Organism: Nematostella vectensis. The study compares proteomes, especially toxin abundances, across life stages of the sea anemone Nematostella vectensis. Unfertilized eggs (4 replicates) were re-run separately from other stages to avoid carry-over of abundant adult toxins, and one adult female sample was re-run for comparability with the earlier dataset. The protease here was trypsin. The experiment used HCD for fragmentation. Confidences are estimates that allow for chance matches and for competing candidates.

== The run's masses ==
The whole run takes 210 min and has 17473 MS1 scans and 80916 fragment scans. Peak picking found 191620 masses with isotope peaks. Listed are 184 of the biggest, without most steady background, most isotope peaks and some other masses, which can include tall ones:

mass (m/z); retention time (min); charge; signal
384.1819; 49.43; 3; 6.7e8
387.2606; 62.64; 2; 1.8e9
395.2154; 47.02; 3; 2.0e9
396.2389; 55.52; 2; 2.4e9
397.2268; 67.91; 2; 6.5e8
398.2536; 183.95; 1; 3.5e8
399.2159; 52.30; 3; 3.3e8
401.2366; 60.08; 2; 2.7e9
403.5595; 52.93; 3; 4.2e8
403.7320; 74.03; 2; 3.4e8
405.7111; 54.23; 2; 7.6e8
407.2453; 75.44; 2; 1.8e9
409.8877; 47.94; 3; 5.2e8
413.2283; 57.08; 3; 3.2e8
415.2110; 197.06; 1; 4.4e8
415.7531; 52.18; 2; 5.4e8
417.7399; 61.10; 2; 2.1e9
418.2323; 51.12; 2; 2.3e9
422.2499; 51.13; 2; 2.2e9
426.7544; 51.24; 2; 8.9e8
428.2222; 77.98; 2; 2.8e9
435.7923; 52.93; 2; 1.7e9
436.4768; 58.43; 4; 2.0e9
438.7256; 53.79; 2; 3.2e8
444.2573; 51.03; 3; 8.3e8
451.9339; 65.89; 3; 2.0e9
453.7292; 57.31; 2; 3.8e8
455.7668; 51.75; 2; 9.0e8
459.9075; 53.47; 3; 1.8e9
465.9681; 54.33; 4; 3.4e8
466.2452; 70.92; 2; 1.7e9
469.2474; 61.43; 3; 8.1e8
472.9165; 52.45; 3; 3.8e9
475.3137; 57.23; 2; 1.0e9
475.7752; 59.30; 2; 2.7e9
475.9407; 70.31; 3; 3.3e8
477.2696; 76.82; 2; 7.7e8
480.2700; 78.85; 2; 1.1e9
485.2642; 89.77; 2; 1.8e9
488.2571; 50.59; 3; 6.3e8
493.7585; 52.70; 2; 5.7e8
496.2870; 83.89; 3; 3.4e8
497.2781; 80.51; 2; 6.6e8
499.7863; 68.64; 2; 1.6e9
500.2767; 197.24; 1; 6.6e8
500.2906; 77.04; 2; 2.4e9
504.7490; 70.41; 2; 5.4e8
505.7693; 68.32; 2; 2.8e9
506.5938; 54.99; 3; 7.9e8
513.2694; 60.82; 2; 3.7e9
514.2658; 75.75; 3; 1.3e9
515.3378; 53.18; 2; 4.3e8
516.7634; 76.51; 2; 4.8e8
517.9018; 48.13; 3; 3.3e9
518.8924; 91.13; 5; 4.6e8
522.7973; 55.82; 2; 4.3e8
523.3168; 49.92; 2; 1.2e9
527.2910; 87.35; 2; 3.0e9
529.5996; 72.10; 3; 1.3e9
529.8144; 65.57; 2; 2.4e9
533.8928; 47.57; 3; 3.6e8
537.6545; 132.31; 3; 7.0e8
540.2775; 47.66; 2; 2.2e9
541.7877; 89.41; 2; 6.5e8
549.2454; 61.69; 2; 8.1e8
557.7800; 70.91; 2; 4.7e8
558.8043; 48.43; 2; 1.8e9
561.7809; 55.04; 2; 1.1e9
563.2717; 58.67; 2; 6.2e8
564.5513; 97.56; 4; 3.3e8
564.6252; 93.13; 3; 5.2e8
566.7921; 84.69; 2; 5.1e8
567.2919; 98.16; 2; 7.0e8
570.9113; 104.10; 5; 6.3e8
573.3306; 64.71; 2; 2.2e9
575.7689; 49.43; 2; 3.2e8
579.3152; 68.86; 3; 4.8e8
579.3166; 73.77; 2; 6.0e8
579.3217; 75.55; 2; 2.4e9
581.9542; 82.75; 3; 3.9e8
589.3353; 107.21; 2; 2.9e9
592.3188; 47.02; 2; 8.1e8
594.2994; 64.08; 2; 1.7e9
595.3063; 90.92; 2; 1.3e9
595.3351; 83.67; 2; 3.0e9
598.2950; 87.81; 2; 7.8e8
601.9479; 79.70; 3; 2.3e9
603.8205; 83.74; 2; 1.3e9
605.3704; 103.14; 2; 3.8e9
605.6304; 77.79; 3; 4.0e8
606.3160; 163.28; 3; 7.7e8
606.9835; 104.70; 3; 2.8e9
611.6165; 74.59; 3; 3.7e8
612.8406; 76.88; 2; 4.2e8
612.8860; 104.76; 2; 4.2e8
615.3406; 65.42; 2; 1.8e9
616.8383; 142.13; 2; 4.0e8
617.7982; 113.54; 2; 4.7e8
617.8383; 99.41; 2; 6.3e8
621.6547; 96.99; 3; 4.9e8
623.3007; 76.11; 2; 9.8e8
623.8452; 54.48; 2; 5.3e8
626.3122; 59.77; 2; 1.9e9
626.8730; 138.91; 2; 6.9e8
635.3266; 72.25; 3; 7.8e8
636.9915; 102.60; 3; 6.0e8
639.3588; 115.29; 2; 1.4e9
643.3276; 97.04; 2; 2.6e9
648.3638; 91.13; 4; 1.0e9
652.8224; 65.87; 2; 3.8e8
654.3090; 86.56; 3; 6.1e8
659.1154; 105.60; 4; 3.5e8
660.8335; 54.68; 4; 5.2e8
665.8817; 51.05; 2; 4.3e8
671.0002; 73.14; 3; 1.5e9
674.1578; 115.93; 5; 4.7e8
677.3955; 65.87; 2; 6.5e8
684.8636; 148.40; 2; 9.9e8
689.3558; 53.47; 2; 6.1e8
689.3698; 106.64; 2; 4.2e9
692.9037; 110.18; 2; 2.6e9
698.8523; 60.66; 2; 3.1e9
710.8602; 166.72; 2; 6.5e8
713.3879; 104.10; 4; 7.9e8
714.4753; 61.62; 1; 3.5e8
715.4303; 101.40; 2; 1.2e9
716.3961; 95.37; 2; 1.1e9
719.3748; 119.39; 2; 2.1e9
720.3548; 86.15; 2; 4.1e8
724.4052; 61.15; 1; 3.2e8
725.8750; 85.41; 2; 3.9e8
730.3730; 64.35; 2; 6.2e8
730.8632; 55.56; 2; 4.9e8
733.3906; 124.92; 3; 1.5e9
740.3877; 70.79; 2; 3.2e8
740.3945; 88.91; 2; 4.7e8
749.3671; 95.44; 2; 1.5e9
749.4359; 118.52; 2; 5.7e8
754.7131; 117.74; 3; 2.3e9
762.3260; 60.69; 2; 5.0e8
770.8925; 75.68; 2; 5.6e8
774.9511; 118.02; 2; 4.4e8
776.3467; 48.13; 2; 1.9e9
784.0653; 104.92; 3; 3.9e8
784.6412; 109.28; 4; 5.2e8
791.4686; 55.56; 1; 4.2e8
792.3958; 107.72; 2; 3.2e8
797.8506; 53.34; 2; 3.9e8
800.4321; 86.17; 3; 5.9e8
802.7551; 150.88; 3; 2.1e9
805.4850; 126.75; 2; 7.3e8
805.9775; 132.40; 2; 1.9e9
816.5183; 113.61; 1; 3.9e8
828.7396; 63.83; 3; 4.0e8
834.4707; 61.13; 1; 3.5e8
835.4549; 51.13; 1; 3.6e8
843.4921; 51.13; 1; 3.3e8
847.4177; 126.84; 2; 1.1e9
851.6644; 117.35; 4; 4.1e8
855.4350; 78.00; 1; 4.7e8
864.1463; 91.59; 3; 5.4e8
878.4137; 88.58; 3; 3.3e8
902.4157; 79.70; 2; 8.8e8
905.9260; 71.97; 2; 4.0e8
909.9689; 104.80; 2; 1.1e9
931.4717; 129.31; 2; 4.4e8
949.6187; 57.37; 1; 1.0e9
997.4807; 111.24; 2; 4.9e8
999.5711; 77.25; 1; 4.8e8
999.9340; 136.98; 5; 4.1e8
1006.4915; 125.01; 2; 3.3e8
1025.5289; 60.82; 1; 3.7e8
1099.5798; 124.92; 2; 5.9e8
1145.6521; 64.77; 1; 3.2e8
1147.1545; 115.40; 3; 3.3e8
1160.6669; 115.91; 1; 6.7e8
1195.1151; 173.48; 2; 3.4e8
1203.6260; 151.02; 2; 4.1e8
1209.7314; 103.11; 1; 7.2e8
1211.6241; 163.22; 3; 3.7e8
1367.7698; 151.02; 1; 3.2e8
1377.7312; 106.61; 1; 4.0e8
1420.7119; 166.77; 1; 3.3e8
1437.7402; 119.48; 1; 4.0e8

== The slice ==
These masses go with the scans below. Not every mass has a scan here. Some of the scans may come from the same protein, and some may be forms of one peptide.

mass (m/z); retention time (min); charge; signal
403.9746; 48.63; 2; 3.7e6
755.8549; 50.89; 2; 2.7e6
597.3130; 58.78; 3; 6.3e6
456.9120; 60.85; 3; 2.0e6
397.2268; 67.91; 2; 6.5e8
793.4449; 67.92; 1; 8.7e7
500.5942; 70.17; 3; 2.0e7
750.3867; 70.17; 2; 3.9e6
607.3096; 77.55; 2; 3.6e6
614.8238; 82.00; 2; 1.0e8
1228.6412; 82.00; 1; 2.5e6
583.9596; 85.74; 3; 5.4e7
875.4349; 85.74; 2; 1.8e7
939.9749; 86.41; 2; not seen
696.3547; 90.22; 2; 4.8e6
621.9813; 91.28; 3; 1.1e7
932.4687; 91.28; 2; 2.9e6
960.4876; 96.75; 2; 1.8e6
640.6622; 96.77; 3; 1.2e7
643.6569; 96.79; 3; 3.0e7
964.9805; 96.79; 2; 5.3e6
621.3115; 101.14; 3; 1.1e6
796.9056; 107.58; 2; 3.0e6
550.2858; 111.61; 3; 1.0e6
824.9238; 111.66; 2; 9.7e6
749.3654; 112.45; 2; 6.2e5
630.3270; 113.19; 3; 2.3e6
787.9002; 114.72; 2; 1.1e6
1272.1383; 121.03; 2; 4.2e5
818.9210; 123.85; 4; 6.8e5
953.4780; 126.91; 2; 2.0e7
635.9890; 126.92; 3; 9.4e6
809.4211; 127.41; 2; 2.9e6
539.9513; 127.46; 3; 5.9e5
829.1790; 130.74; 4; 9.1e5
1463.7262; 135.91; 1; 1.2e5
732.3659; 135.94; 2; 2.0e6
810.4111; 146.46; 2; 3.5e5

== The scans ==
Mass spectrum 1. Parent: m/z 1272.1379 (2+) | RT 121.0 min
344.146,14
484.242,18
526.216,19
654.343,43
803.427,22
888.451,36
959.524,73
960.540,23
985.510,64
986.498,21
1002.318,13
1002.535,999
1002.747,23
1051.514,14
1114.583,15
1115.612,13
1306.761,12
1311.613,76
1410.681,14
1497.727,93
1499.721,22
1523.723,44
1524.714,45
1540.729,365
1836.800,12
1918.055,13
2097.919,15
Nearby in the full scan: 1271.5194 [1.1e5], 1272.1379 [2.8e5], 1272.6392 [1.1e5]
Ions assigned:
484.24,y4
654.34,y6 +GL
888.45,y8 +SF
1051.51,y9 +Y
1311.61,y11 +PY
1410.68,y12 +V
1497.73,y13 +S
Suggested sequence: AMC[+57.0215]ARLALRSVPYYSFGLSYSK isolated at M+3, 90%

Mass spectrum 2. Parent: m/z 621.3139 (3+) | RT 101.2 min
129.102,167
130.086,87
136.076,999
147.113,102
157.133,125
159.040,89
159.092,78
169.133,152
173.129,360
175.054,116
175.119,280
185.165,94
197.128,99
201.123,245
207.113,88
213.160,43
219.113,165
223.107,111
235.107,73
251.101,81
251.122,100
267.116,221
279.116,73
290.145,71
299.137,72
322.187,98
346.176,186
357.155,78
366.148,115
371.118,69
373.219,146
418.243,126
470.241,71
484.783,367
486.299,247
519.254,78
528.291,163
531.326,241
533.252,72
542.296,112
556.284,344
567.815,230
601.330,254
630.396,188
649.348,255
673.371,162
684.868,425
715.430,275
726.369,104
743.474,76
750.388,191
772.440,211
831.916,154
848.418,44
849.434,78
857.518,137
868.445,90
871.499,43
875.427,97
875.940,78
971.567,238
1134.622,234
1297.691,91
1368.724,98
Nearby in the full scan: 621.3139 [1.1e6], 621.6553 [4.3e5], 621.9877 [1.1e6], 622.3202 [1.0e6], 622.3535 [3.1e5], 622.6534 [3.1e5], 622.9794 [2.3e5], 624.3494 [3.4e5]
Ions assigned: none
Suggested sequence: no reliable match

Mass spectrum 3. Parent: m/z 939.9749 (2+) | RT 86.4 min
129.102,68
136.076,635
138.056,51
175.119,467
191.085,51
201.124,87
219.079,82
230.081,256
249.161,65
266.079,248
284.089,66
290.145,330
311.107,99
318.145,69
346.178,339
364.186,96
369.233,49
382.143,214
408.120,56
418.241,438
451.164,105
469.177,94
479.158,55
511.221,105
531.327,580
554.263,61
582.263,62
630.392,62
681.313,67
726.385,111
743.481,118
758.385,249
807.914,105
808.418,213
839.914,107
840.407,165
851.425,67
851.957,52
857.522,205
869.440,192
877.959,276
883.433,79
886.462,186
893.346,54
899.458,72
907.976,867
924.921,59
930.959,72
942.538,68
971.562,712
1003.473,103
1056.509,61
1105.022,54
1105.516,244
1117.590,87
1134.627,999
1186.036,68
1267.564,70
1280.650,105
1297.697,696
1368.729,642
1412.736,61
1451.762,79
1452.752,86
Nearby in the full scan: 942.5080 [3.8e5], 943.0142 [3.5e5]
Ions assigned:
175.12,y1 +R
290.15,y2 +D
418.24,y3 +K
531.33,y4 +L
630.39,y5 +V
743.48,y6 +L
857.52,y7 +N
971.56,y8 +N
1134.63,y9 +Y
1297.70,y10 +Y
1368.73,y11 +A
758.39,y12^2 +M[+15.9949]
839.91,y13^2 +Y
883.43,y14^2 +S
201.12,b2 +LS
364.19,b3 +Y
511.22,b4 +M[+15.9949]
582.26,b5 +A
1117.59,y9-17
1280.65,y10-17
1451.76,y12-64
726.39,y12-64^2
807.91,y13-64^2
346.18,b3-18
554.26,a5
907.98,prec-64^2
930.96,prec-18^2
191.09,internal M[+15.9949]A-28
219.08,internal M[+15.9949]A
311.11,internal YM[+15.9949]
382.14,internal YM[+15.9949]A
469.18,internal SYM[+15.9949]A
136.08,imm. Y
Suggested sequence: LSYM[+15.9949]AYYNNLVLKDR, 99%

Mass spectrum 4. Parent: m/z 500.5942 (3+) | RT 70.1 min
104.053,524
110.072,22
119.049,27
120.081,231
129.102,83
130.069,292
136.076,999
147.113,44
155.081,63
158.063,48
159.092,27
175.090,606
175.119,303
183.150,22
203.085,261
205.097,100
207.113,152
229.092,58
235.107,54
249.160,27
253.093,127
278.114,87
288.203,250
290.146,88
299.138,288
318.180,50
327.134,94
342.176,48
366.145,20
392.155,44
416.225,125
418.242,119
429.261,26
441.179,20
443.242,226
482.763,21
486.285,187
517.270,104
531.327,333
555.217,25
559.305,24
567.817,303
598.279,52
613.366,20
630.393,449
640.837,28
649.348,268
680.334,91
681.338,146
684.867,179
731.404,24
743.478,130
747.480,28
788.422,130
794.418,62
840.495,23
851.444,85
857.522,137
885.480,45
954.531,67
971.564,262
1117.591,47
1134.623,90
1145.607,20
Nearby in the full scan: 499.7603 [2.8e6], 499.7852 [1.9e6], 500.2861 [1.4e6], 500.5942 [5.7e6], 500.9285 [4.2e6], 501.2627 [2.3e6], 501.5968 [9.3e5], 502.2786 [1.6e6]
Against scan 3, this peptide measures about 379.17 Da lighter. The peaks in common include scan 3's y2, y3, y4, y5, y6, y7, y8 and y9. Moved by the same mass: scan 3's b5 to 203.09 (b2 here).
Ions assigned:
175.12,y1 +R
290.15,y2 +D
418.24,y3 +K
531.33,y4 +L
630.39,y5 +V
743.48,y6 +L
857.52,y7 +N
429.26,y7^2
971.56,y8 +N
486.29,y8^2
1134.62,y9 +Y
567.82,y9^2
649.35,y10^2 +Y
684.87,y11^2 +A
203.09,b2 +MA
366.15,b3 +Y
613.37,y5-17
840.50,y7-17
954.53,y8-17
1117.59,y9-17
559.31,y9-17^2
640.84,y10-17^2
175.09,a2
207.11,internal AY-28
229.09,internal NN
235.11,internal AY
278.11,internal YN
299.14,internal YY-28
327.13,internal YY
342.18,internal NNL
392.16,internal YNN
441.18,internal YYN
555.22,internal YYNN
104.05,imm. M
136.08,imm. Y
Suggested sequence: MAYYNNLVLKDR, 99%

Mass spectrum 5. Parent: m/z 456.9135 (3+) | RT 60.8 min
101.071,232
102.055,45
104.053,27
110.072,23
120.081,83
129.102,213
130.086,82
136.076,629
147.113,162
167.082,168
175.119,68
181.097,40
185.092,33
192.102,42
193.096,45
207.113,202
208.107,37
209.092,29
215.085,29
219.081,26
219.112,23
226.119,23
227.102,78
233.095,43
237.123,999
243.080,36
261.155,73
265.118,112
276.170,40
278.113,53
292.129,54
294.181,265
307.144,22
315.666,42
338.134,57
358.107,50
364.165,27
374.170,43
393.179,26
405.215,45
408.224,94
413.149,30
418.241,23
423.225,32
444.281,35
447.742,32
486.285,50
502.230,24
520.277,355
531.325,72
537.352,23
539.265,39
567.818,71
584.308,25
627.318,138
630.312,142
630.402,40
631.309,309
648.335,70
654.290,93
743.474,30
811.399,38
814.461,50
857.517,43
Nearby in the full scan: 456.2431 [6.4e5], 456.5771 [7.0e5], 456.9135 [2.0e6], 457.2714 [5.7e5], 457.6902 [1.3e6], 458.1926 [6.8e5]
Against scan 4, this peptide measures about 131.04 Da lighter. The peaks in common include that scan's y1, y3, y4, y6, y7, y8^2 and y9^2.
Ions assigned:
175.12,y1 +R
418.24,y3 +KD
531.33,y4 +L
743.47,y6 +LV
857.52,y7 +N
486.29,y8^2 +N
567.82,y9^2 +Y
207.11,a2
136.08,imm. Y
Suggested sequence: AYYNNLVLKDR, 98%

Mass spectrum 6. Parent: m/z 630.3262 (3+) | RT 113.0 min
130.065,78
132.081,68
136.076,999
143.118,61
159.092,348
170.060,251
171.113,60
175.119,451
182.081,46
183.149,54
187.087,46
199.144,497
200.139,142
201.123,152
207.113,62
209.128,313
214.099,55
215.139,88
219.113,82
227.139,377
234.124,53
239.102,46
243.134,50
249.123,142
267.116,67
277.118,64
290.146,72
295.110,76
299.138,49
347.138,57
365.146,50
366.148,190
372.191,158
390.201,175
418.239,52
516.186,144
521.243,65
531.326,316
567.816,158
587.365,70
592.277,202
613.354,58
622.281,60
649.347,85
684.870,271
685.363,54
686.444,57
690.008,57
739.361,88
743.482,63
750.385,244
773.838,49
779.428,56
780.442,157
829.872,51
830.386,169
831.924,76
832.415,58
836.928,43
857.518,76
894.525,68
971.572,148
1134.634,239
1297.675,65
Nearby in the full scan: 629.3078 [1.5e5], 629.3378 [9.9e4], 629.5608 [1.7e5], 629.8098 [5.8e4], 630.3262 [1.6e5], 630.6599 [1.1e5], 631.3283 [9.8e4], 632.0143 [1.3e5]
Against scan 3, this peptide measures about 10.02 Da heavier. Shared peaks include scan 3's y2, y3, y4, y6, y7, y8, y9 and y10. Moved by the same mass: that scan's b4 to 521.24, b5 to 592.28.
Ions assigned:
175.12,y1 +R
290.15,y2 +D
418.24,y3 +K
531.33,y4 +L
743.48,y6 +LV
857.52,y7 +N
971.57,y8 +N
1134.63,y9 +Y
567.82,y9^2
1297.68,y10 +Y
649.35,y10^2
684.87,y11^2 +A
750.39,y12^2 +M
831.92,y13^2 +Y
227.14,b2 +[+26.0157]-LS
390.20,b3 +Y
521.24,b4 +M
592.28,b5 +A
209.13,b2-18
372.19,b3-18
199.14,a2
267.12,internal YM-28
295.11,internal YM
366.15,internal YMA
136.08,imm. Y
Suggested sequence: [+26.0157]-LSYMAYYNNLVLKDR, 85%

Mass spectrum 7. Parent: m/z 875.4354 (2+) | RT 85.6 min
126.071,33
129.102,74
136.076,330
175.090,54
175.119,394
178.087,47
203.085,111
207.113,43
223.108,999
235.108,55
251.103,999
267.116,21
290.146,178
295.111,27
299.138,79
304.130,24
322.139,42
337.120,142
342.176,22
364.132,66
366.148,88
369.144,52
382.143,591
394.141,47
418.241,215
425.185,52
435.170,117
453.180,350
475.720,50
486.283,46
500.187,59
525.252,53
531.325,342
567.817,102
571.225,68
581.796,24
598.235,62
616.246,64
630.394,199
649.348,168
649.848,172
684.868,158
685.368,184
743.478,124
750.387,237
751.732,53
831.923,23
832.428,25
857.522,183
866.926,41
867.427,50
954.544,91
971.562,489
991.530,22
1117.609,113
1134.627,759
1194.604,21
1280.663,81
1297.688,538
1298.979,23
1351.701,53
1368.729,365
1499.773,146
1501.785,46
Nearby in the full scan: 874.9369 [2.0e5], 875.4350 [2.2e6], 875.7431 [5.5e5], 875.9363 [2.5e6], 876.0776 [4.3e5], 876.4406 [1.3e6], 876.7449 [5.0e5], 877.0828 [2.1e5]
Against scan 4, the neutral mass is about 250.10 Da heavier. The peaks in common include scan 4's y6, y7, y8, y8^2, y9, y9^2, y10^2 and y11^2. Moved by the same mass: that scan's b2 to 453.18 (b4 here), b3 to 616.25 (b5 here).
Ions assigned:
175.12,y1 +R
290.15,y2 +D
418.24,y3 +K
531.33,y4 +L
630.39,y5 +V
743.48,y6 +L
857.52,y7 +N
971.56,y8 +N
486.28,y8^2
1134.63,y9 +Y
567.82,y9^2
1297.69,y10 +Y
649.35,y10^2
1368.73,y11 +A
684.87,y11^2
1499.77,y12 +M
750.39,y12^2
831.92,y13^2 +Y
251.10,b2 +SY
382.14,b3 +M
453.18,b4 +A
616.25,b5 +Y
954.54,y8-17
1117.61,y9-17
1280.66,y10-17
1351.70,y11-17
364.13,b3-18
435.17,b4-18
598.24,b5-18
223.11,a2
425.19,a4
866.93,prec-17^2
175.09,internal MA-28
203.09,internal MA
207.11,internal AY-28
235.11,internal AY
267.12,internal YM-28
295.11,internal YM
342.18,internal NNL
366.15,internal YMA
136.08,imm. Y
649.85,y10^2 13C
685.37,y11^2 13C
832.43,y13^2 13C
867.43,prec-17^2 13C
Suggested sequence: SYMAYYNNLVLKDR, 99%

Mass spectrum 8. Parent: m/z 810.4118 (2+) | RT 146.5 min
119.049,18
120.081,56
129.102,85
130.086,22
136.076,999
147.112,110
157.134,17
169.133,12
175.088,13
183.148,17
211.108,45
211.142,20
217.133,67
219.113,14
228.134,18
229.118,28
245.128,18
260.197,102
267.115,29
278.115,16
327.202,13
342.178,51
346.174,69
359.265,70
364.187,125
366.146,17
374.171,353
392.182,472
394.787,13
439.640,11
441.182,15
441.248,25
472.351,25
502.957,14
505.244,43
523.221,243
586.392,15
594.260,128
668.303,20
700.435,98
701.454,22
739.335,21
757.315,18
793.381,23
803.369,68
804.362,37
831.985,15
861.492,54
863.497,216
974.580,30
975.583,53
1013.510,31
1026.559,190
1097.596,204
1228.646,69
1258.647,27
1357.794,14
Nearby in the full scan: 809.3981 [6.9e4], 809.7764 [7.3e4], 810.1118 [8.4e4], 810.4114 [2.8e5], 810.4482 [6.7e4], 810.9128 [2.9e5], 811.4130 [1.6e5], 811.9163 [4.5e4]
Ions assigned:
147.11,y1 +K
260.20,y2 +L
359.27,y3 +V
472.35,y4 +L
586.39,y5 +N
700.44,y6 +N
863.50,y7 +Y
1026.56,y8 +Y
1097.60,y9 +A
1228.65,y10 +M
229.12,b2 +[+27.9949]-LS
392.18,b3 +Y
523.22,b4 +M
594.26,b5 +A
757.32,b6 +Y
129.10,y1-18
130.09,y1-17
211.11,b2-18
374.17,b3-18
364.19,a3
228.13,internal NL
278.12,internal YN
327.20,internal NLV
342.18,internal NNL
366.15,internal YMA
441.25,internal NNLV
136.08,imm. Y
Suggested sequence: [+27.9949]-LSYMAYYNNLVLK, 90%

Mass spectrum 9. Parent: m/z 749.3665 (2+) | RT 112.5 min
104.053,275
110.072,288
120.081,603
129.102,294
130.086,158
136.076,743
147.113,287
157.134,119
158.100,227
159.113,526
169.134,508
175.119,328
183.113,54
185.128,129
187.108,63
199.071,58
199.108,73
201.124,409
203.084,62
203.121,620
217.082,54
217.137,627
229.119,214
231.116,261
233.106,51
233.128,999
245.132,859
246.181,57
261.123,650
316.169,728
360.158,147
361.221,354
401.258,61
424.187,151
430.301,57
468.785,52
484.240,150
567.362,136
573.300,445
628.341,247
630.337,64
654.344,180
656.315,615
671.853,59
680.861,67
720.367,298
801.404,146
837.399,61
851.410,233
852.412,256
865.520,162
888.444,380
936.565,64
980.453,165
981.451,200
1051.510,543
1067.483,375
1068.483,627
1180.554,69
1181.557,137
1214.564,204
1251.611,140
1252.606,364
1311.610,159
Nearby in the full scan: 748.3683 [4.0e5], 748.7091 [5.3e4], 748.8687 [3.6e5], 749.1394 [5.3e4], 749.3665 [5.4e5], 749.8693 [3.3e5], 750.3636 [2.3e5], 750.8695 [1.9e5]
Ions assigned:
147.11,y1 +K
484.24,y4 +SYS
654.34,y6 +GL
801.40,y7 +F
888.44,y8 +S
1051.51,y9 +Y
1214.56,y10 +Y
1311.61,y11 +P
656.32,y11^2
187.11,b2 +SV
129.10,y1-18
130.09,y1-17
159.11,a2
424.19,internal PYY
120.08,imm. F
136.08,imm. Y
Suggested sequence: SVPYYSFGLSYSK, 99%

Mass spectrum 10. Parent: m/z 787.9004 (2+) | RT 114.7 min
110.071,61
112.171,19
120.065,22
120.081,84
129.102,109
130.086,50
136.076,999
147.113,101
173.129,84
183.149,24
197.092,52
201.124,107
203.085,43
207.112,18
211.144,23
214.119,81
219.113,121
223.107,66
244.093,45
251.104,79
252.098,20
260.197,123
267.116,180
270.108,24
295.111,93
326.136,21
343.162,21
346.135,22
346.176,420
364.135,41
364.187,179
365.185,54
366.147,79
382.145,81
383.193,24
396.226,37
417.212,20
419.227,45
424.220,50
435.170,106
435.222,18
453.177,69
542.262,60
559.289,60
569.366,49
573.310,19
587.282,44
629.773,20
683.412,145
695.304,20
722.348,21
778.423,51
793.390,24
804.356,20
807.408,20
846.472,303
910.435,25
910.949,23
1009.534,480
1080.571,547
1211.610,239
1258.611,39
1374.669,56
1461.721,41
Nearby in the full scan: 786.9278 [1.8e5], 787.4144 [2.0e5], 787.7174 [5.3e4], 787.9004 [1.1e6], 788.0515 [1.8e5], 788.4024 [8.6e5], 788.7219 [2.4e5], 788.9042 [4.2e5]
Ions assigned:
147.11,y1 +K
260.20,y2 +L
569.37,y5 +N[-17.0265]LV
683.41,y6 +N
846.47,y7 +Y
1009.53,y8 +Y
1080.57,y9 +A
1211.61,y10 +M
1374.67,y11 +Y
1461.72,y12 +S
201.12,b2 +LS
364.19,b3 +Y
129.10,y1-18
130.09,y1-17
722.35,y12-18^2
346.18,b3-18
173.13,a2
203.09,internal MA
223.11,internal SY-28
251.10,internal SY
267.12,internal YM-28
295.11,internal YM
364.14,internal SYM-18
366.15,internal YMA
382.15,internal SYM
424.22,internal NN[-17.0265]LV
453.18,internal SYMA
136.08,imm. Y
Suggested sequence: LSYMAYYNN[-17.0265]LVLK, 60% or LSYMAYYN[-17.0265]NLVLK, 10%

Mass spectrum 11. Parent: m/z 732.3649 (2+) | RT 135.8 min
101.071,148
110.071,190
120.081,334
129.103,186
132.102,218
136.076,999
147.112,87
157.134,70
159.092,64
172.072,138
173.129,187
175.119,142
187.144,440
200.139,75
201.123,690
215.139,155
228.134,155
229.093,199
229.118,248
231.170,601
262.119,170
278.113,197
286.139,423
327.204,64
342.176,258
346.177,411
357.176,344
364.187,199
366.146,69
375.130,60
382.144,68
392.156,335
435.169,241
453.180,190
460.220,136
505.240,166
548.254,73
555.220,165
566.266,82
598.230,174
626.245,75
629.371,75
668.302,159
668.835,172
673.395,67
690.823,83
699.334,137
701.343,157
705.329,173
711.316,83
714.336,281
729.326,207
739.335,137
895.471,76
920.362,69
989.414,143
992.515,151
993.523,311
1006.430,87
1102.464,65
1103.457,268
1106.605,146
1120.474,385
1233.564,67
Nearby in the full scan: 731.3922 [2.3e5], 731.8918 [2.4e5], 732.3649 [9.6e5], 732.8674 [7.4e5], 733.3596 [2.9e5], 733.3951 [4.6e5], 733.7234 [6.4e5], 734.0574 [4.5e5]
Ions assigned:
132.10,y1 +L
231.17,y2 +V
201.12,b2 +LS
364.19,b3 +Y
566.27,b5 +MA
729.33,b6 +Y
1006.43,b8 +YN
1120.47,b9 +N
1233.56,b10 +L
346.18,b3-18
548.25,b5-18
711.32,b6-18
989.41,b8-17
1102.46,b9-18
1103.46,b9-17
173.13,a2
327.20,internal NLV
342.18,internal NNL
366.15,internal YMA
382.14,internal SYM
392.16,internal YNN
453.18,internal SYMA
505.24,internal YNNL
555.22,internal YYNN
136.08,imm. Y
Suggested sequence: LSYMAYYNNLVL, 99%

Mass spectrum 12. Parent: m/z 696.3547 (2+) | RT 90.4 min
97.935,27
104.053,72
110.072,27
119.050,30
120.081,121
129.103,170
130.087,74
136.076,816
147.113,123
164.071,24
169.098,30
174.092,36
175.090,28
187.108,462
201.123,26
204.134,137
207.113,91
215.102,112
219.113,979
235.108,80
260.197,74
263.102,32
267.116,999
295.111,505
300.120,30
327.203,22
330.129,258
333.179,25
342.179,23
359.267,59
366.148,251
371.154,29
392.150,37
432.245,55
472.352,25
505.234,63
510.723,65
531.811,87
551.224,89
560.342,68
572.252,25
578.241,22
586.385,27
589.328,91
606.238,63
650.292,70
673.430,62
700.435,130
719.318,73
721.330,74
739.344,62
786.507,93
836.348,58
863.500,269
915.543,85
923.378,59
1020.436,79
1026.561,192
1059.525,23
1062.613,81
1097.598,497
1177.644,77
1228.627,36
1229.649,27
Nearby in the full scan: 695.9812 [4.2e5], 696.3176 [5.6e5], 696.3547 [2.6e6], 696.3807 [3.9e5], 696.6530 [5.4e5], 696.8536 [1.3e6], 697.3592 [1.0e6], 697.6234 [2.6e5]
Against scan 8, the neutral mass is about 228.11 Da lighter. The peaks in common include scan 8's y1, y2, y3, y4, y6, y7, y8 and y9. Shifted by that mass: that scan's b4 to 295.11 (b2 here), b5 to 366.15 (b3 here).
Ions assigned:
147.11,y1 +K
260.20,y2 +L
359.27,y3 +V
472.35,y4 +L
700.44,y6 +NN
863.50,y7 +Y
1026.56,y8 +Y
1097.60,y9 +A
295.11,b2 +YM
366.15,b3 +A
129.10,y1-18
130.09,y1-17
267.12,a2
207.11,internal AY-28
235.11,internal AY
327.20,internal NLV
342.18,internal NNL
104.05,imm. M
136.08,imm. Y
Suggested sequence: YMAYYNNLVLK, 99%

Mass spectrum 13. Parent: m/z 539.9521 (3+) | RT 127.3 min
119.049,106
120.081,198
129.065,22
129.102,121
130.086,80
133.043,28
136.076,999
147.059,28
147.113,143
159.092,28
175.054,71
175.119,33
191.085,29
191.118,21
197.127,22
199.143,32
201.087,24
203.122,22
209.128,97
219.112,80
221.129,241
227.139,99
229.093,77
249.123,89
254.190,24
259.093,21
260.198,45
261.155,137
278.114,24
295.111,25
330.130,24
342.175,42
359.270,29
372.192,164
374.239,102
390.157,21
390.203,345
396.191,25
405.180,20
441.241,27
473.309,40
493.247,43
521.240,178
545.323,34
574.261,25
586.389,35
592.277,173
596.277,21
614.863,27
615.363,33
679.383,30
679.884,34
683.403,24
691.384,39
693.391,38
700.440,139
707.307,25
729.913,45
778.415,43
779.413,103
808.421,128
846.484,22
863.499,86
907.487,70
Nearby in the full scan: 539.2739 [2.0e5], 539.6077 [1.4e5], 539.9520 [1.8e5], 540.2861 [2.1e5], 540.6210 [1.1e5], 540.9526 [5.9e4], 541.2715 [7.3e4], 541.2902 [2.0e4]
Compared with scan 6, the neutral mass is about 271.12 Da lighter. Shared peaks include scan 6's b2, b3, b4 and b5. Moved by the same mass: scan 6's y3 to 147.11 (y1 here), y4 to 260.20 (y2 here), y7 to 586.39 (y5 here), y8 to 700.44 (y6 here), y9 to 863.50 (y7 here).
Ions assigned:
147.11,y1 +K
260.20,y2 +L
359.27,y3 +V
586.39,y5 +NL
700.44,y6 +N
863.50,y7 +Y
227.14,b2 +[+26.0157]-LS
390.20,b3 +Y
521.24,b4 +M
592.28,b5 +A
129.10,y1-18
130.09,y1-17
683.40,y6-17
846.48,y7-17
209.13,b2-18
372.19,b3-18
574.26,b5-18
199.14,a2
493.25,a4
229.09,internal NN
278.11,internal YN
295.11,internal YM
342.18,internal NNL
136.08,imm. Y
Suggested sequence: [+26.0157]-LSYMAYYNNLVLK, 90%

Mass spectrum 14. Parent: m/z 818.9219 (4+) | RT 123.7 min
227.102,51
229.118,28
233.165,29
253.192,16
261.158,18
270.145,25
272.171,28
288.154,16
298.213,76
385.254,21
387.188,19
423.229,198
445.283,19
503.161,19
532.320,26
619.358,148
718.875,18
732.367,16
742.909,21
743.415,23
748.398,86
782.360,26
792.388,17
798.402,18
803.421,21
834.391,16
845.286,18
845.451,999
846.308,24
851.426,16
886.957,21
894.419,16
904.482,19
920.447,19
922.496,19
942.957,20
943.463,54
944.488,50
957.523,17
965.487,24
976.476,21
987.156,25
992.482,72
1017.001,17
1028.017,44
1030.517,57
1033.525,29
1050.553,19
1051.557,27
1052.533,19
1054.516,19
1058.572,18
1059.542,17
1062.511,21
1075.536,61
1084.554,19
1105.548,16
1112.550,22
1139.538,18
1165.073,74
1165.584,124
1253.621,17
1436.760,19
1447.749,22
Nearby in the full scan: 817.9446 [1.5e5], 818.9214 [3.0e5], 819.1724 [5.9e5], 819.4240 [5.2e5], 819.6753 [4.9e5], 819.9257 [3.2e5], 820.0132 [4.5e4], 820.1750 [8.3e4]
Ions assigned:
272.17,y2 +PR
385.25,y3 +L
619.36,y5 +SF
748.40,y6 +E
845.45,y7 +P
423.23,y7^2
1058.57,y9 +NV
1447.75,y12 +NKM[+15.9949]
976.48,y16^2
943.46,y24^3
992.48,y25^3 +F
298.21,b3 +LAI
445.28,b4 +F
532.32,b5 +S
922.50,b8 +DKF
1050.55,b9 +Q
1436.76,b13
718.88,b13^2
1165.07,b20^2
1033.53,b27^3
944.49,y16-64^2
1052.53,y18-18^2
904.48,b8-18
227.10,internal PE
229.12,internal LD
233.17,internal IF-28
261.16,internal IF
387.19,internal TGLD
1165.58,b20^2 13C
Suggested sequence: LAIFSDKFQTGLDLEFNKM[+15.9949]NVPESFLPR, 99%

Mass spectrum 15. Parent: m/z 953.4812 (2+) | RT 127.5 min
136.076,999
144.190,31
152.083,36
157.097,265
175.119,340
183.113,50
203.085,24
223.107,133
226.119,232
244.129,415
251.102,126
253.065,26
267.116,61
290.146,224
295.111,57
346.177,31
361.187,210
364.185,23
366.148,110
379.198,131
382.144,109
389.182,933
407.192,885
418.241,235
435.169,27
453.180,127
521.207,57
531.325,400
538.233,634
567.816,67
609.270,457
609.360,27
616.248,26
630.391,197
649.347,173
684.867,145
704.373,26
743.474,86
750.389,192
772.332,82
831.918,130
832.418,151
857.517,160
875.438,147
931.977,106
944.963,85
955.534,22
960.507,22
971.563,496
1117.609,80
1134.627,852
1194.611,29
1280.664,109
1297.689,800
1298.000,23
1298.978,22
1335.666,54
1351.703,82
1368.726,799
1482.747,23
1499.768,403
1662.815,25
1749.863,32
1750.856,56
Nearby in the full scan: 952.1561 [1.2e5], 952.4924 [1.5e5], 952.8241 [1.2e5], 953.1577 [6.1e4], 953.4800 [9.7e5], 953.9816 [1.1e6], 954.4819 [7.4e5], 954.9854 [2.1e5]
Relative to scan 6, the neutral mass is about 16.99 Da heavier. The peaks in common include scan 6's y8, y9, y9^2, y10, y10^2, y11^2, y12^2 and y13^2. Moved by the same mass: that scan's b2 to 244.13, b3 to 407.19, b4 to 538.23, b5 to 609.27.
Ions assigned:
175.12,y1 +R
290.15,y2 +D
418.24,y3 +K
531.33,y4 +L
630.39,y5 +V
743.47,y6 +L
857.52,y7 +N
971.56,y8 +N
1134.63,y9 +Y
567.82,y9^2
1297.69,y10 +Y
649.35,y10^2
1368.73,y11 +A
684.87,y11^2
1499.77,y12 +M
750.39,y12^2
831.92,y13^2 +Y
1749.86,y14 +S
875.44,y14^2
157.10,b1 +[+43.0058]-L
244.13,b2 +S
407.19,b3 +Y
538.23,b4 +M
609.27,b5 +A
772.33,b6 +Y
1117.61,y9-17
1280.66,y10-17
1351.70,y11-17
1482.75,y12-17
226.12,b2-18
389.18,b3-18
379.20,a3
944.96,prec-17^2
203.09,internal MA
223.11,internal SY-28
251.10,internal SY
267.12,internal YM-28
295.11,internal YM
366.15,internal YMA
382.14,internal SYM
453.18,internal SYMA
136.08,imm. Y
832.42,y13^2 13C
1750.86,y14 13C
Suggested sequence: [+43.0058]-LSYMAYYNNLVLKDR, 90%

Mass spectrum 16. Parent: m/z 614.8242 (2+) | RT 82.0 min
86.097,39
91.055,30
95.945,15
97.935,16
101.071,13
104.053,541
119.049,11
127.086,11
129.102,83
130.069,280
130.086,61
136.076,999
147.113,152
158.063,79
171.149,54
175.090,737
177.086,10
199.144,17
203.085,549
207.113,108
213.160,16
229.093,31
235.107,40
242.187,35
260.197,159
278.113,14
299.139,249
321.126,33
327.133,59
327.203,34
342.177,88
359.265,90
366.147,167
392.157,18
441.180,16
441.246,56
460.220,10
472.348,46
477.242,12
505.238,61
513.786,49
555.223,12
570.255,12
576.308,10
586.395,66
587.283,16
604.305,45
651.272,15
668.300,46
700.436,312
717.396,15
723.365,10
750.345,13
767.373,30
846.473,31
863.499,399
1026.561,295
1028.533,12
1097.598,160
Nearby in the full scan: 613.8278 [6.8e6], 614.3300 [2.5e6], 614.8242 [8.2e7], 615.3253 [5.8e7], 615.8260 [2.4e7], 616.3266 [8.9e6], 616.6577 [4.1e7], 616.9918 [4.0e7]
Compared with scan 12, this peptide measures about 163.06 Da lighter. Recurring here: that scan's y1, y2, y3, y4, y6, y7, y8 and y9. Shifted by that mass: that scan's b3 to 203.09 (b2 here).
Ions assigned:
147.11,y1 +K
260.20,y2 +L
359.27,y3 +V
472.35,y4 +L
586.40,y5 +N
700.44,y6 +N
863.50,y7 +Y
1026.56,y8 +Y
513.79,y8^2
1097.60,y9 +A
203.09,b2 +MA
366.15,b3 +Y
129.10,y1-18
130.09,y1-17
242.19,y2-18
846.47,y7-17
175.09,a2
207.11,internal AY-28
213.16,internal LV
229.09,internal NN
235.11,internal AY
278.11,internal YN
299.14,internal YY-28
327.13,internal YY
327.20,internal NLV
342.18,internal NNL
392.16,internal YNN
441.18,internal YYN
441.25,internal NNLV
505.24,internal YNNL
555.22,internal YYNN
86.10,imm. L/I
104.05,imm. M
136.08,imm. Y
Suggested sequence: MAYYNNLVLK, 99%

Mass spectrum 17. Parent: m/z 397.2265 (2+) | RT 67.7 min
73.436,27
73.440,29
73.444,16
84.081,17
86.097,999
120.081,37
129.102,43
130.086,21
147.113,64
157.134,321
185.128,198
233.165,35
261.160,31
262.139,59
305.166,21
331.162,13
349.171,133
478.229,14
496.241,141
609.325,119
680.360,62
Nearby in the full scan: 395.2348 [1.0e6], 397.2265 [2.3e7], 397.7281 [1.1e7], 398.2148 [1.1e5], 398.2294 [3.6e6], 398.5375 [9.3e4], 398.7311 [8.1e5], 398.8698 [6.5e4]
Ions assigned:
147.11,y1 +K
262.14,y2 +D
349.17,y3 +S
496.24,y4 +F
609.33,y5 +I
305.17,y5^2
680.36,y6 +A
185.13,b2 +LA
129.10,y1-18
130.09,y1-17
331.16,y3-18
478.23,y4-18
157.13,a2
233.17,internal IF-28
261.16,internal IF
84.08,imm. K-17
86.10,imm. L/I
120.08,imm. F
Suggested sequence: LAIFSDK, 99%

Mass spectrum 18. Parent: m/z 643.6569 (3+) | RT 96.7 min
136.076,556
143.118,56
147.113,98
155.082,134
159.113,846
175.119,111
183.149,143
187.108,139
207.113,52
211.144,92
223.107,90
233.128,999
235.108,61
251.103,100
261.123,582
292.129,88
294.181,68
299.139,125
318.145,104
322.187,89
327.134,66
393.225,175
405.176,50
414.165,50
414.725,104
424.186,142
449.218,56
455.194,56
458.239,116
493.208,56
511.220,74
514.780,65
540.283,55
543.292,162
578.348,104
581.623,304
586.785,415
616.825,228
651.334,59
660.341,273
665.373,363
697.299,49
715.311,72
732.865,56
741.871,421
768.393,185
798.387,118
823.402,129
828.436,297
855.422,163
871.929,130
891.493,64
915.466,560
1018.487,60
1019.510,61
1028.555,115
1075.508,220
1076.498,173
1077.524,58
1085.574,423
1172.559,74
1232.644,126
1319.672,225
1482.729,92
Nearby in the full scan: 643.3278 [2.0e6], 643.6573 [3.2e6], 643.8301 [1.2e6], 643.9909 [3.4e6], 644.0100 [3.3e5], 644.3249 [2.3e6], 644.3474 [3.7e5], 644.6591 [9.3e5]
Against scan 9, the neutral mass is about 431.23 Da heavier. Recurring here: that scan's b2. Moved by the same mass: scan 9's y1 to 578.35 (y4 here), y4 to 915.47 (y7 here), y6 to 1085.57 (y9 here), y7 to 1232.64 (y10 here), y8 to 1319.67 (y11 here).
Ions assigned:
175.12,y1 +R
322.19,y2 +F
393.23,y3 +A
578.35,y4 +K[+57.0215]
665.37,y5 +S
828.44,y6 +Y
414.73,y6^2
915.47,y7 +S
458.24,y7^2
1028.56,y8 +L
514.78,y8^2
1085.57,y9 +G
543.29,y9^2
1232.64,y10 +F
616.83,y10^2
1319.67,y11 +S
660.34,y11^2
1482.73,y12 +Y
741.87,y12^2
823.40,y13^2 +Y
871.93,y14^2 +P
581.62,y14^3
187.11,b2 +SV
651.33,y11-18^2
732.87,y12-18^2
159.11,a2
207.11,internal SF-28
223.11,internal YS-28
233.13,internal PY-28
235.11,internal SF
251.10,internal YS
261.12,internal PY
292.13,internal SFG
299.14,internal YY-28
327.13,internal YY
414.17,internal YYS
424.19,internal PYY
455.19,internal YSFG
511.22,internal PYYS
715.31,internal PYYSFG
136.08,imm. Y
Suggested sequence: SVPYYSFGLSYSK[+57.0215]AFR, 90%

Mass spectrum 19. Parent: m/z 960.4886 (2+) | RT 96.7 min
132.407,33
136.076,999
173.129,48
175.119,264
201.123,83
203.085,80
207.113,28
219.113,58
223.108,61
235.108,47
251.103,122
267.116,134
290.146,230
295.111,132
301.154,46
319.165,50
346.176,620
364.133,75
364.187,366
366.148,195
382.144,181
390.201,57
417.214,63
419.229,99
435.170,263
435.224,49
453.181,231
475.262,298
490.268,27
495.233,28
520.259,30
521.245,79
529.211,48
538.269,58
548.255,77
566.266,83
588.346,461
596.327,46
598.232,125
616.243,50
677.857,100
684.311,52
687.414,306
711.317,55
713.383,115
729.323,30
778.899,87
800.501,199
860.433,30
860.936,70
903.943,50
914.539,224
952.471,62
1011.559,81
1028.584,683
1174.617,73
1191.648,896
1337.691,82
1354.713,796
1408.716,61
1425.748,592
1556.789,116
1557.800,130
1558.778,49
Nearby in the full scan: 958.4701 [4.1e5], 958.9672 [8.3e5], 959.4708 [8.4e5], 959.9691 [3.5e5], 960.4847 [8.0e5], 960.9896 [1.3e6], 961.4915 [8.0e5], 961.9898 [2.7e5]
Against scan 3, this peptide measures about 41.03 Da heavier. The peaks in common include that scan's b2, b3, y1 and y2. Shifted by that mass, divided by the ion's charge: that scan's y12^2 to 778.90, y13^2 to 860.43, y14^2 to 903.94.
Ions assigned:
175.12,y1 +R
290.15,y2 +D
475.26,y3 +K[+57.0215]
588.35,y4 +L
687.41,y5 +V
800.50,y6 +L
914.54,y7 +N
1028.58,y8 +N
1191.65,y9 +Y
596.33,y9^2
1354.71,y10 +Y
677.86,y10^2
1425.75,y11 +A
713.38,y11^2
1556.79,y12 +M
778.90,y12^2
860.43,y13^2 +Y
903.94,y14^2 +S
201.12,b2 +LS
364.19,b3 +Y
566.27,b5 +MA
729.32,b6 +Y
1011.56,y8-17
1174.62,y9-17
1337.69,y10-17
1408.72,y11-17
346.18,b3-18
548.26,b5-18
711.32,b6-18
173.13,a2
538.27,a5
203.09,internal MA
207.11,internal AY-28
223.11,internal SY-28
235.11,internal AY
251.10,internal SY
267.12,internal YM-28
295.11,internal YM
364.13,internal SYM-18
366.15,internal YMA
382.14,internal SYM
453.18,internal SYMA
529.21,internal YMAY
136.08,imm. Y
1557.80,y12 13C
Suggested sequence: LSYMAYYNNLVLK[+57.0215]DR, 90%

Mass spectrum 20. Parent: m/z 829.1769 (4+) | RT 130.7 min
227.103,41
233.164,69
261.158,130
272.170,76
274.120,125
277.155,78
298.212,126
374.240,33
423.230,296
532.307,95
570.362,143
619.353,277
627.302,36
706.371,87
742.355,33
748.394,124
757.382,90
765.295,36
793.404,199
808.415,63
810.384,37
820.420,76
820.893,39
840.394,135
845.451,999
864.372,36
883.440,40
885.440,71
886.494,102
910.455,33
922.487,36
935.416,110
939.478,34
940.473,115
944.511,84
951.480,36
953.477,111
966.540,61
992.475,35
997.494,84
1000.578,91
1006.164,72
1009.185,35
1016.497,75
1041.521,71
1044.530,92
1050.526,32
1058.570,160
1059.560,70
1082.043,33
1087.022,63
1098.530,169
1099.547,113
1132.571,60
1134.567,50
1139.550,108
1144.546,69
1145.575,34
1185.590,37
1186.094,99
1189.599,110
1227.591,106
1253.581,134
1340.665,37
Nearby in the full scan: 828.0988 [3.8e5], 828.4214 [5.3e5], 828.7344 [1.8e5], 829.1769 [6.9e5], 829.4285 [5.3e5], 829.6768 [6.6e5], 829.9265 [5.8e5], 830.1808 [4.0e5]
Ions assigned:
272.17,y2 +PR
619.35,y5 +SFL
748.39,y6 +E
845.45,y7 +P
423.23,y7^2
944.51,y8 +V
1058.57,y9 +N
1189.60,y10 +M
939.48,y15^2
1082.04,y18^2 +GLD
1132.57,y19^2 +T
1006.16,y25^3
298.21,b3 +LAI
532.31,b5 +FS
922.49,b8 +DKF
1185.59,b20^2
1041.52,y9-17
1044.53,y17-18^2
1134.57,b10-17
227.10,internal PE
233.16,internal IF-28
261.16,internal IF
1186.09,b20^2 13C
Suggested sequence: LAIFSDKFQTGLDLEFNK[+57.0215]MNVPESFLPR, 30% or LAIFSDKFQTGLDLE[+57.0215]FNKMNVPESFLPR, 10%

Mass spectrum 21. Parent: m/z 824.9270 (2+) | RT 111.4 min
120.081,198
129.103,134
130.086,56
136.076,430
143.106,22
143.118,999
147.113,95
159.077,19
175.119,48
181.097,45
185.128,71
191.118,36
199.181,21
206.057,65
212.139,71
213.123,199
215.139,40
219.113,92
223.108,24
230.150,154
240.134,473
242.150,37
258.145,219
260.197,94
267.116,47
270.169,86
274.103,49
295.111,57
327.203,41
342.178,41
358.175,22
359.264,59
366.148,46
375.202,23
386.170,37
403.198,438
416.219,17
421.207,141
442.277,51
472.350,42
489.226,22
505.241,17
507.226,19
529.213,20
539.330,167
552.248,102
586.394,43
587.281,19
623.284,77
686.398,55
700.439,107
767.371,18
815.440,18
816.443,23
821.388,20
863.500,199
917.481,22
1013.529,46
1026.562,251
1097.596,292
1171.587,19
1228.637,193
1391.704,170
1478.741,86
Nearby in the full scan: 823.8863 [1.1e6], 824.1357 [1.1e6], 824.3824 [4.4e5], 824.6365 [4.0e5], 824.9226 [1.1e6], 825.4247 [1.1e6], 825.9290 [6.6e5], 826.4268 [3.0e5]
Compared with scan 8, the neutral mass is about 29.03 Da heavier. The peaks in common include that scan's y3, y4, y5, y6, y7, y8, y9 and y10. Shifted by that mass: scan 8's b2 to 258.15, b3 to 421.21, b4 to 552.25, b5 to 623.28.
Ions assigned:
147.11,y1 +K
260.20,y2 +L
359.26,y3 +V
472.35,y4 +L
586.39,y5 +N
700.44,y6 +N
863.50,y7 +Y
1026.56,y8 +Y
1097.60,y9 +A
1228.64,y10 +M
1391.70,y11 +Y
1478.74,y12 +S
258.15,b2 +[+57.0215]-LS
421.21,b3 +Y
552.25,b4 +M
623.28,b5 +A
129.10,y1-18
130.09,y1-17
240.13,b2-18
403.20,b3-18
143.12,a1
230.15,a2
267.12,internal YM-28
295.11,internal YM
327.20,internal NLV
342.18,internal NNL
366.15,internal YMA
505.24,internal YNNL
529.21,internal YMAY
136.08,imm. Y
Suggested sequence: [+57.0215]-LSYMAYYNNLVLK, 90%

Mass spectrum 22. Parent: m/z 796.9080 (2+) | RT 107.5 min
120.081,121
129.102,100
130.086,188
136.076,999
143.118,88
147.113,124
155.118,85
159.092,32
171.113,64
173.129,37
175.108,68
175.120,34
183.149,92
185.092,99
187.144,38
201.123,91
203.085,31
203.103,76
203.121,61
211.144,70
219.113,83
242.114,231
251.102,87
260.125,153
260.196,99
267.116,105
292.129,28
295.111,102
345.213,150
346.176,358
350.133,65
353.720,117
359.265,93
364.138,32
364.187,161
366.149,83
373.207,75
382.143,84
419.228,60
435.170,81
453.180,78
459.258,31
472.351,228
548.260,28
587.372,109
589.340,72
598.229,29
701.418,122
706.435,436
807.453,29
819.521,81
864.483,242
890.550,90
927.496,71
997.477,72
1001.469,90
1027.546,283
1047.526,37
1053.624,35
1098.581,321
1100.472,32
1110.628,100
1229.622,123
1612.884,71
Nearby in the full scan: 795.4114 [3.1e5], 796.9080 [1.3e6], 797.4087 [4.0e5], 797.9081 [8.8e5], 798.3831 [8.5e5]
Compared with scan 21, this peptide measures about 56.04 Da lighter. Shared peaks include scan 21's y1, y2, y3 and y4.
Ions assigned:
147.11,y1 +K
260.20,y2 +L
359.27,y3 +V
472.35,y4 +L
587.37,y5 +N[+0.9840]
701.42,y6 +N
864.48,y7 +Y
1027.55,y8 +Y
1098.58,y9 +A
1229.62,y10 +M
201.12,b2 +LS
364.19,b3 +Y
129.10,y1-18
130.09,y1-17
346.18,b3-18
173.13,a2
203.09,internal MA
251.10,internal SY
267.12,internal YM-28
295.11,internal YM
366.15,internal YMA
382.14,internal SYM
453.18,internal SYMA
136.08,imm. Y
Suggested sequence: LSYMAYYNN[+0.9840]LVLK, 95%

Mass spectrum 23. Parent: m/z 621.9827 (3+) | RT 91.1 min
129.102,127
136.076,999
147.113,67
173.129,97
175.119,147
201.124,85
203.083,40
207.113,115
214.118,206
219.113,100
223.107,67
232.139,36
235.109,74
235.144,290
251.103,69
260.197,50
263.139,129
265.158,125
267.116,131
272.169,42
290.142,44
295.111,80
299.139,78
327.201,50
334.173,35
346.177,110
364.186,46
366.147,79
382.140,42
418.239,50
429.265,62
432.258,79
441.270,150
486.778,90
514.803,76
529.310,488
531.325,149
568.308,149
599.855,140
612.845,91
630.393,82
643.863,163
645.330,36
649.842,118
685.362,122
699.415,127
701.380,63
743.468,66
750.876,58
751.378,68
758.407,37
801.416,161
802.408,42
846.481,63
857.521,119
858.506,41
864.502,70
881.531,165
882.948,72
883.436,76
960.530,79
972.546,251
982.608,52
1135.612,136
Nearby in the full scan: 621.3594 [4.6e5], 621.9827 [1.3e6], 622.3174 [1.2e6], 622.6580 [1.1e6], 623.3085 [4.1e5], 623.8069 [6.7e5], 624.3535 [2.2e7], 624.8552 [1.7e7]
Relative to scan 19, the neutral mass is about 56.04 Da lighter. Shared peaks include scan 19's b2, b3, y1 and y2. Shifted by that mass, divided by the ion's charge: scan 19's y8 to 972.55, y9 to 1135.61, y9^2 to 568.31, y10^2 to 649.84, y11^2 to 685.36.
Ions assigned:
175.12,y1 +R
290.14,y2 +D
418.24,y3 +K
531.33,y4 +L
630.39,y5 +V
743.47,y6 +L
857.52,y7 +N
429.27,y7^2
972.55,y8 +N[+0.9840]
486.78,y8^2
1135.61,y9 +Y
568.31,y9^2
649.84,y10^2 +Y
685.36,y11^2 +A
750.88,y12^2 +M
201.12,b2 +LS
364.19,b3 +Y
346.18,b3-18
173.13,a2
203.08,internal MA
207.11,internal AY-28
223.11,internal SY-28
235.11,internal AY
251.10,internal SY
267.12,internal YM-28
295.11,internal YM
327.20,internal NLV
366.15,internal YMA
382.14,internal SYM
136.08,imm. Y
751.38,y12^2 13C
Suggested sequence: LSYMAYYN[+0.9840]NLVLKDR, 90% or LSYMAYYNN[+0.9840]LVLKDR, 10%

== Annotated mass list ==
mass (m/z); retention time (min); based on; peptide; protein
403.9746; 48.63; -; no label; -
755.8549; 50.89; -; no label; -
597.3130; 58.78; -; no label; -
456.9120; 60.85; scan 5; AYYNNLVLKDR; Vitellogenin (A7S177)
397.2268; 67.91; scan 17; LAIFSDK; Vitellogenin (A7S177)
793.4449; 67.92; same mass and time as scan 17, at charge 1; LAIFSDK; Vitellogenin (A7S177)
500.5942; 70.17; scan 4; MAYYNNLVLKDR; Vitellogenin (A7S177)
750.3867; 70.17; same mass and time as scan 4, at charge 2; MAYYNNLVLKDR; Vitellogenin (A7S177)
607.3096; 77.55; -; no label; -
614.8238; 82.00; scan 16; MAYYNNLVLK; Vitellogenin (A7S177)
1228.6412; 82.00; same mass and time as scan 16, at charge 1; MAYYNNLVLK; Vitellogenin (A7S177)
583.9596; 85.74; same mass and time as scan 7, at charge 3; SYMAYYNNLVLKDR; Vitellogenin (A7S177)
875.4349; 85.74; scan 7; SYMAYYNNLVLKDR; Vitellogenin (A7S177)
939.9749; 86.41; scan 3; LSYM[+15.9949]AYYNNLVLKDR; Vitellogenin (A7S177)
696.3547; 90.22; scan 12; YMAYYNNLVLK; Vitellogenin (A7S177)
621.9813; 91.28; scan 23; LSYMAYYN[+0.9840]NLVLKDR (site uncertain); Vitellogenin (A7S177)
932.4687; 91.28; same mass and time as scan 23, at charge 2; LSYMAYYN[+0.9840]NLVLKDR (site uncertain); Vitellogenin (A7S177)
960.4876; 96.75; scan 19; LSYMAYYNNLVLK[+57.0215]DR; Vitellogenin (A7S177)
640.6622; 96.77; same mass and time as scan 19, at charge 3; LSYMAYYNNLVLK[+57.0215]DR; Vitellogenin (A7S177)
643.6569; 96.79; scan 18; SVPYYSFGLSYSK[+57.0215]AFR; Vitellogenin (A7S177)
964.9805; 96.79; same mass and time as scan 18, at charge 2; SVPYYSFGLSYSK[+57.0215]AFR; Vitellogenin (A7S177)
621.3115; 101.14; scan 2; no label; -
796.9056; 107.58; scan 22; LSYMAYYNN[+0.9840]LVLK; Vitellogenin (A7S177)
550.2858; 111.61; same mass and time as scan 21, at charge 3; [+57.0215]-LSYMAYYNNLVLK; Vitellogenin (A7S177)
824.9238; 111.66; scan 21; [+57.0215]-LSYMAYYNNLVLK; Vitellogenin (A7S177)
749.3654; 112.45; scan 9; SVPYYSFGLSYSK; Vitellogenin (A7S177)
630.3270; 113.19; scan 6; [+26.0157]-LSYMAYYNNLVLKDR; Vitellogenin (A7S177)
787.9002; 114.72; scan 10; LSYMAYYNN[-17.0265]LVLK (uncertain); Vitellogenin (A7S177), if the peptide is right
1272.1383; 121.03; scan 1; AMC[+57.0215]ARLALRSVPYYSFGLSYSK isolated at M+3; Vitellogenin (A7S177)
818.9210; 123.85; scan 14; LAIFSDKFQTGLDLEFNKM[+15.9949]NVPESFLPR; Vitellogenin (A7S177)
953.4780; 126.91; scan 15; [+43.0058]-LSYMAYYNNLVLKDR; Vitellogenin (A7S177)
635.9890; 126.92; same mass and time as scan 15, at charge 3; [+43.0058]-LSYMAYYNNLVLKDR; Vitellogenin (A7S177)
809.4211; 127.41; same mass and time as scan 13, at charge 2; [+26.0157]-LSYMAYYNNLVLK; Vitellogenin (A7S177)
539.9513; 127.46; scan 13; [+26.0157]-LSYMAYYNNLVLK; Vitellogenin (A7S177)
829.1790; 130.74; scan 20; LAIFSDKFQTGLDLEFNK[+57.0215]MNVPESFLPR (only a guess); Vitellogenin (A7S177), if the peptide is right
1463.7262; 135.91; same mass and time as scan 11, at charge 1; LSYMAYYNNLVL; Vitellogenin (A7S177)
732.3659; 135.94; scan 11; LSYMAYYNNLVL; Vitellogenin (A7S177)
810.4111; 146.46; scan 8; [+27.9949]-LSYMAYYNNLVLK; Vitellogenin (A7S177)

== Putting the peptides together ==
- Scans 1, 3, 4, 5, 6, 7, 8, 9, 11, 12, 13, 14, 15, 16, 17, 18, 19, 21, 22 and 23: 13 peptides of Vitellogenin (NEMVEDRAFT_v1g205229, A7S177). These scans cover residues 677-744 of its 1488 residues. Scans 10 and 20 may belong here too.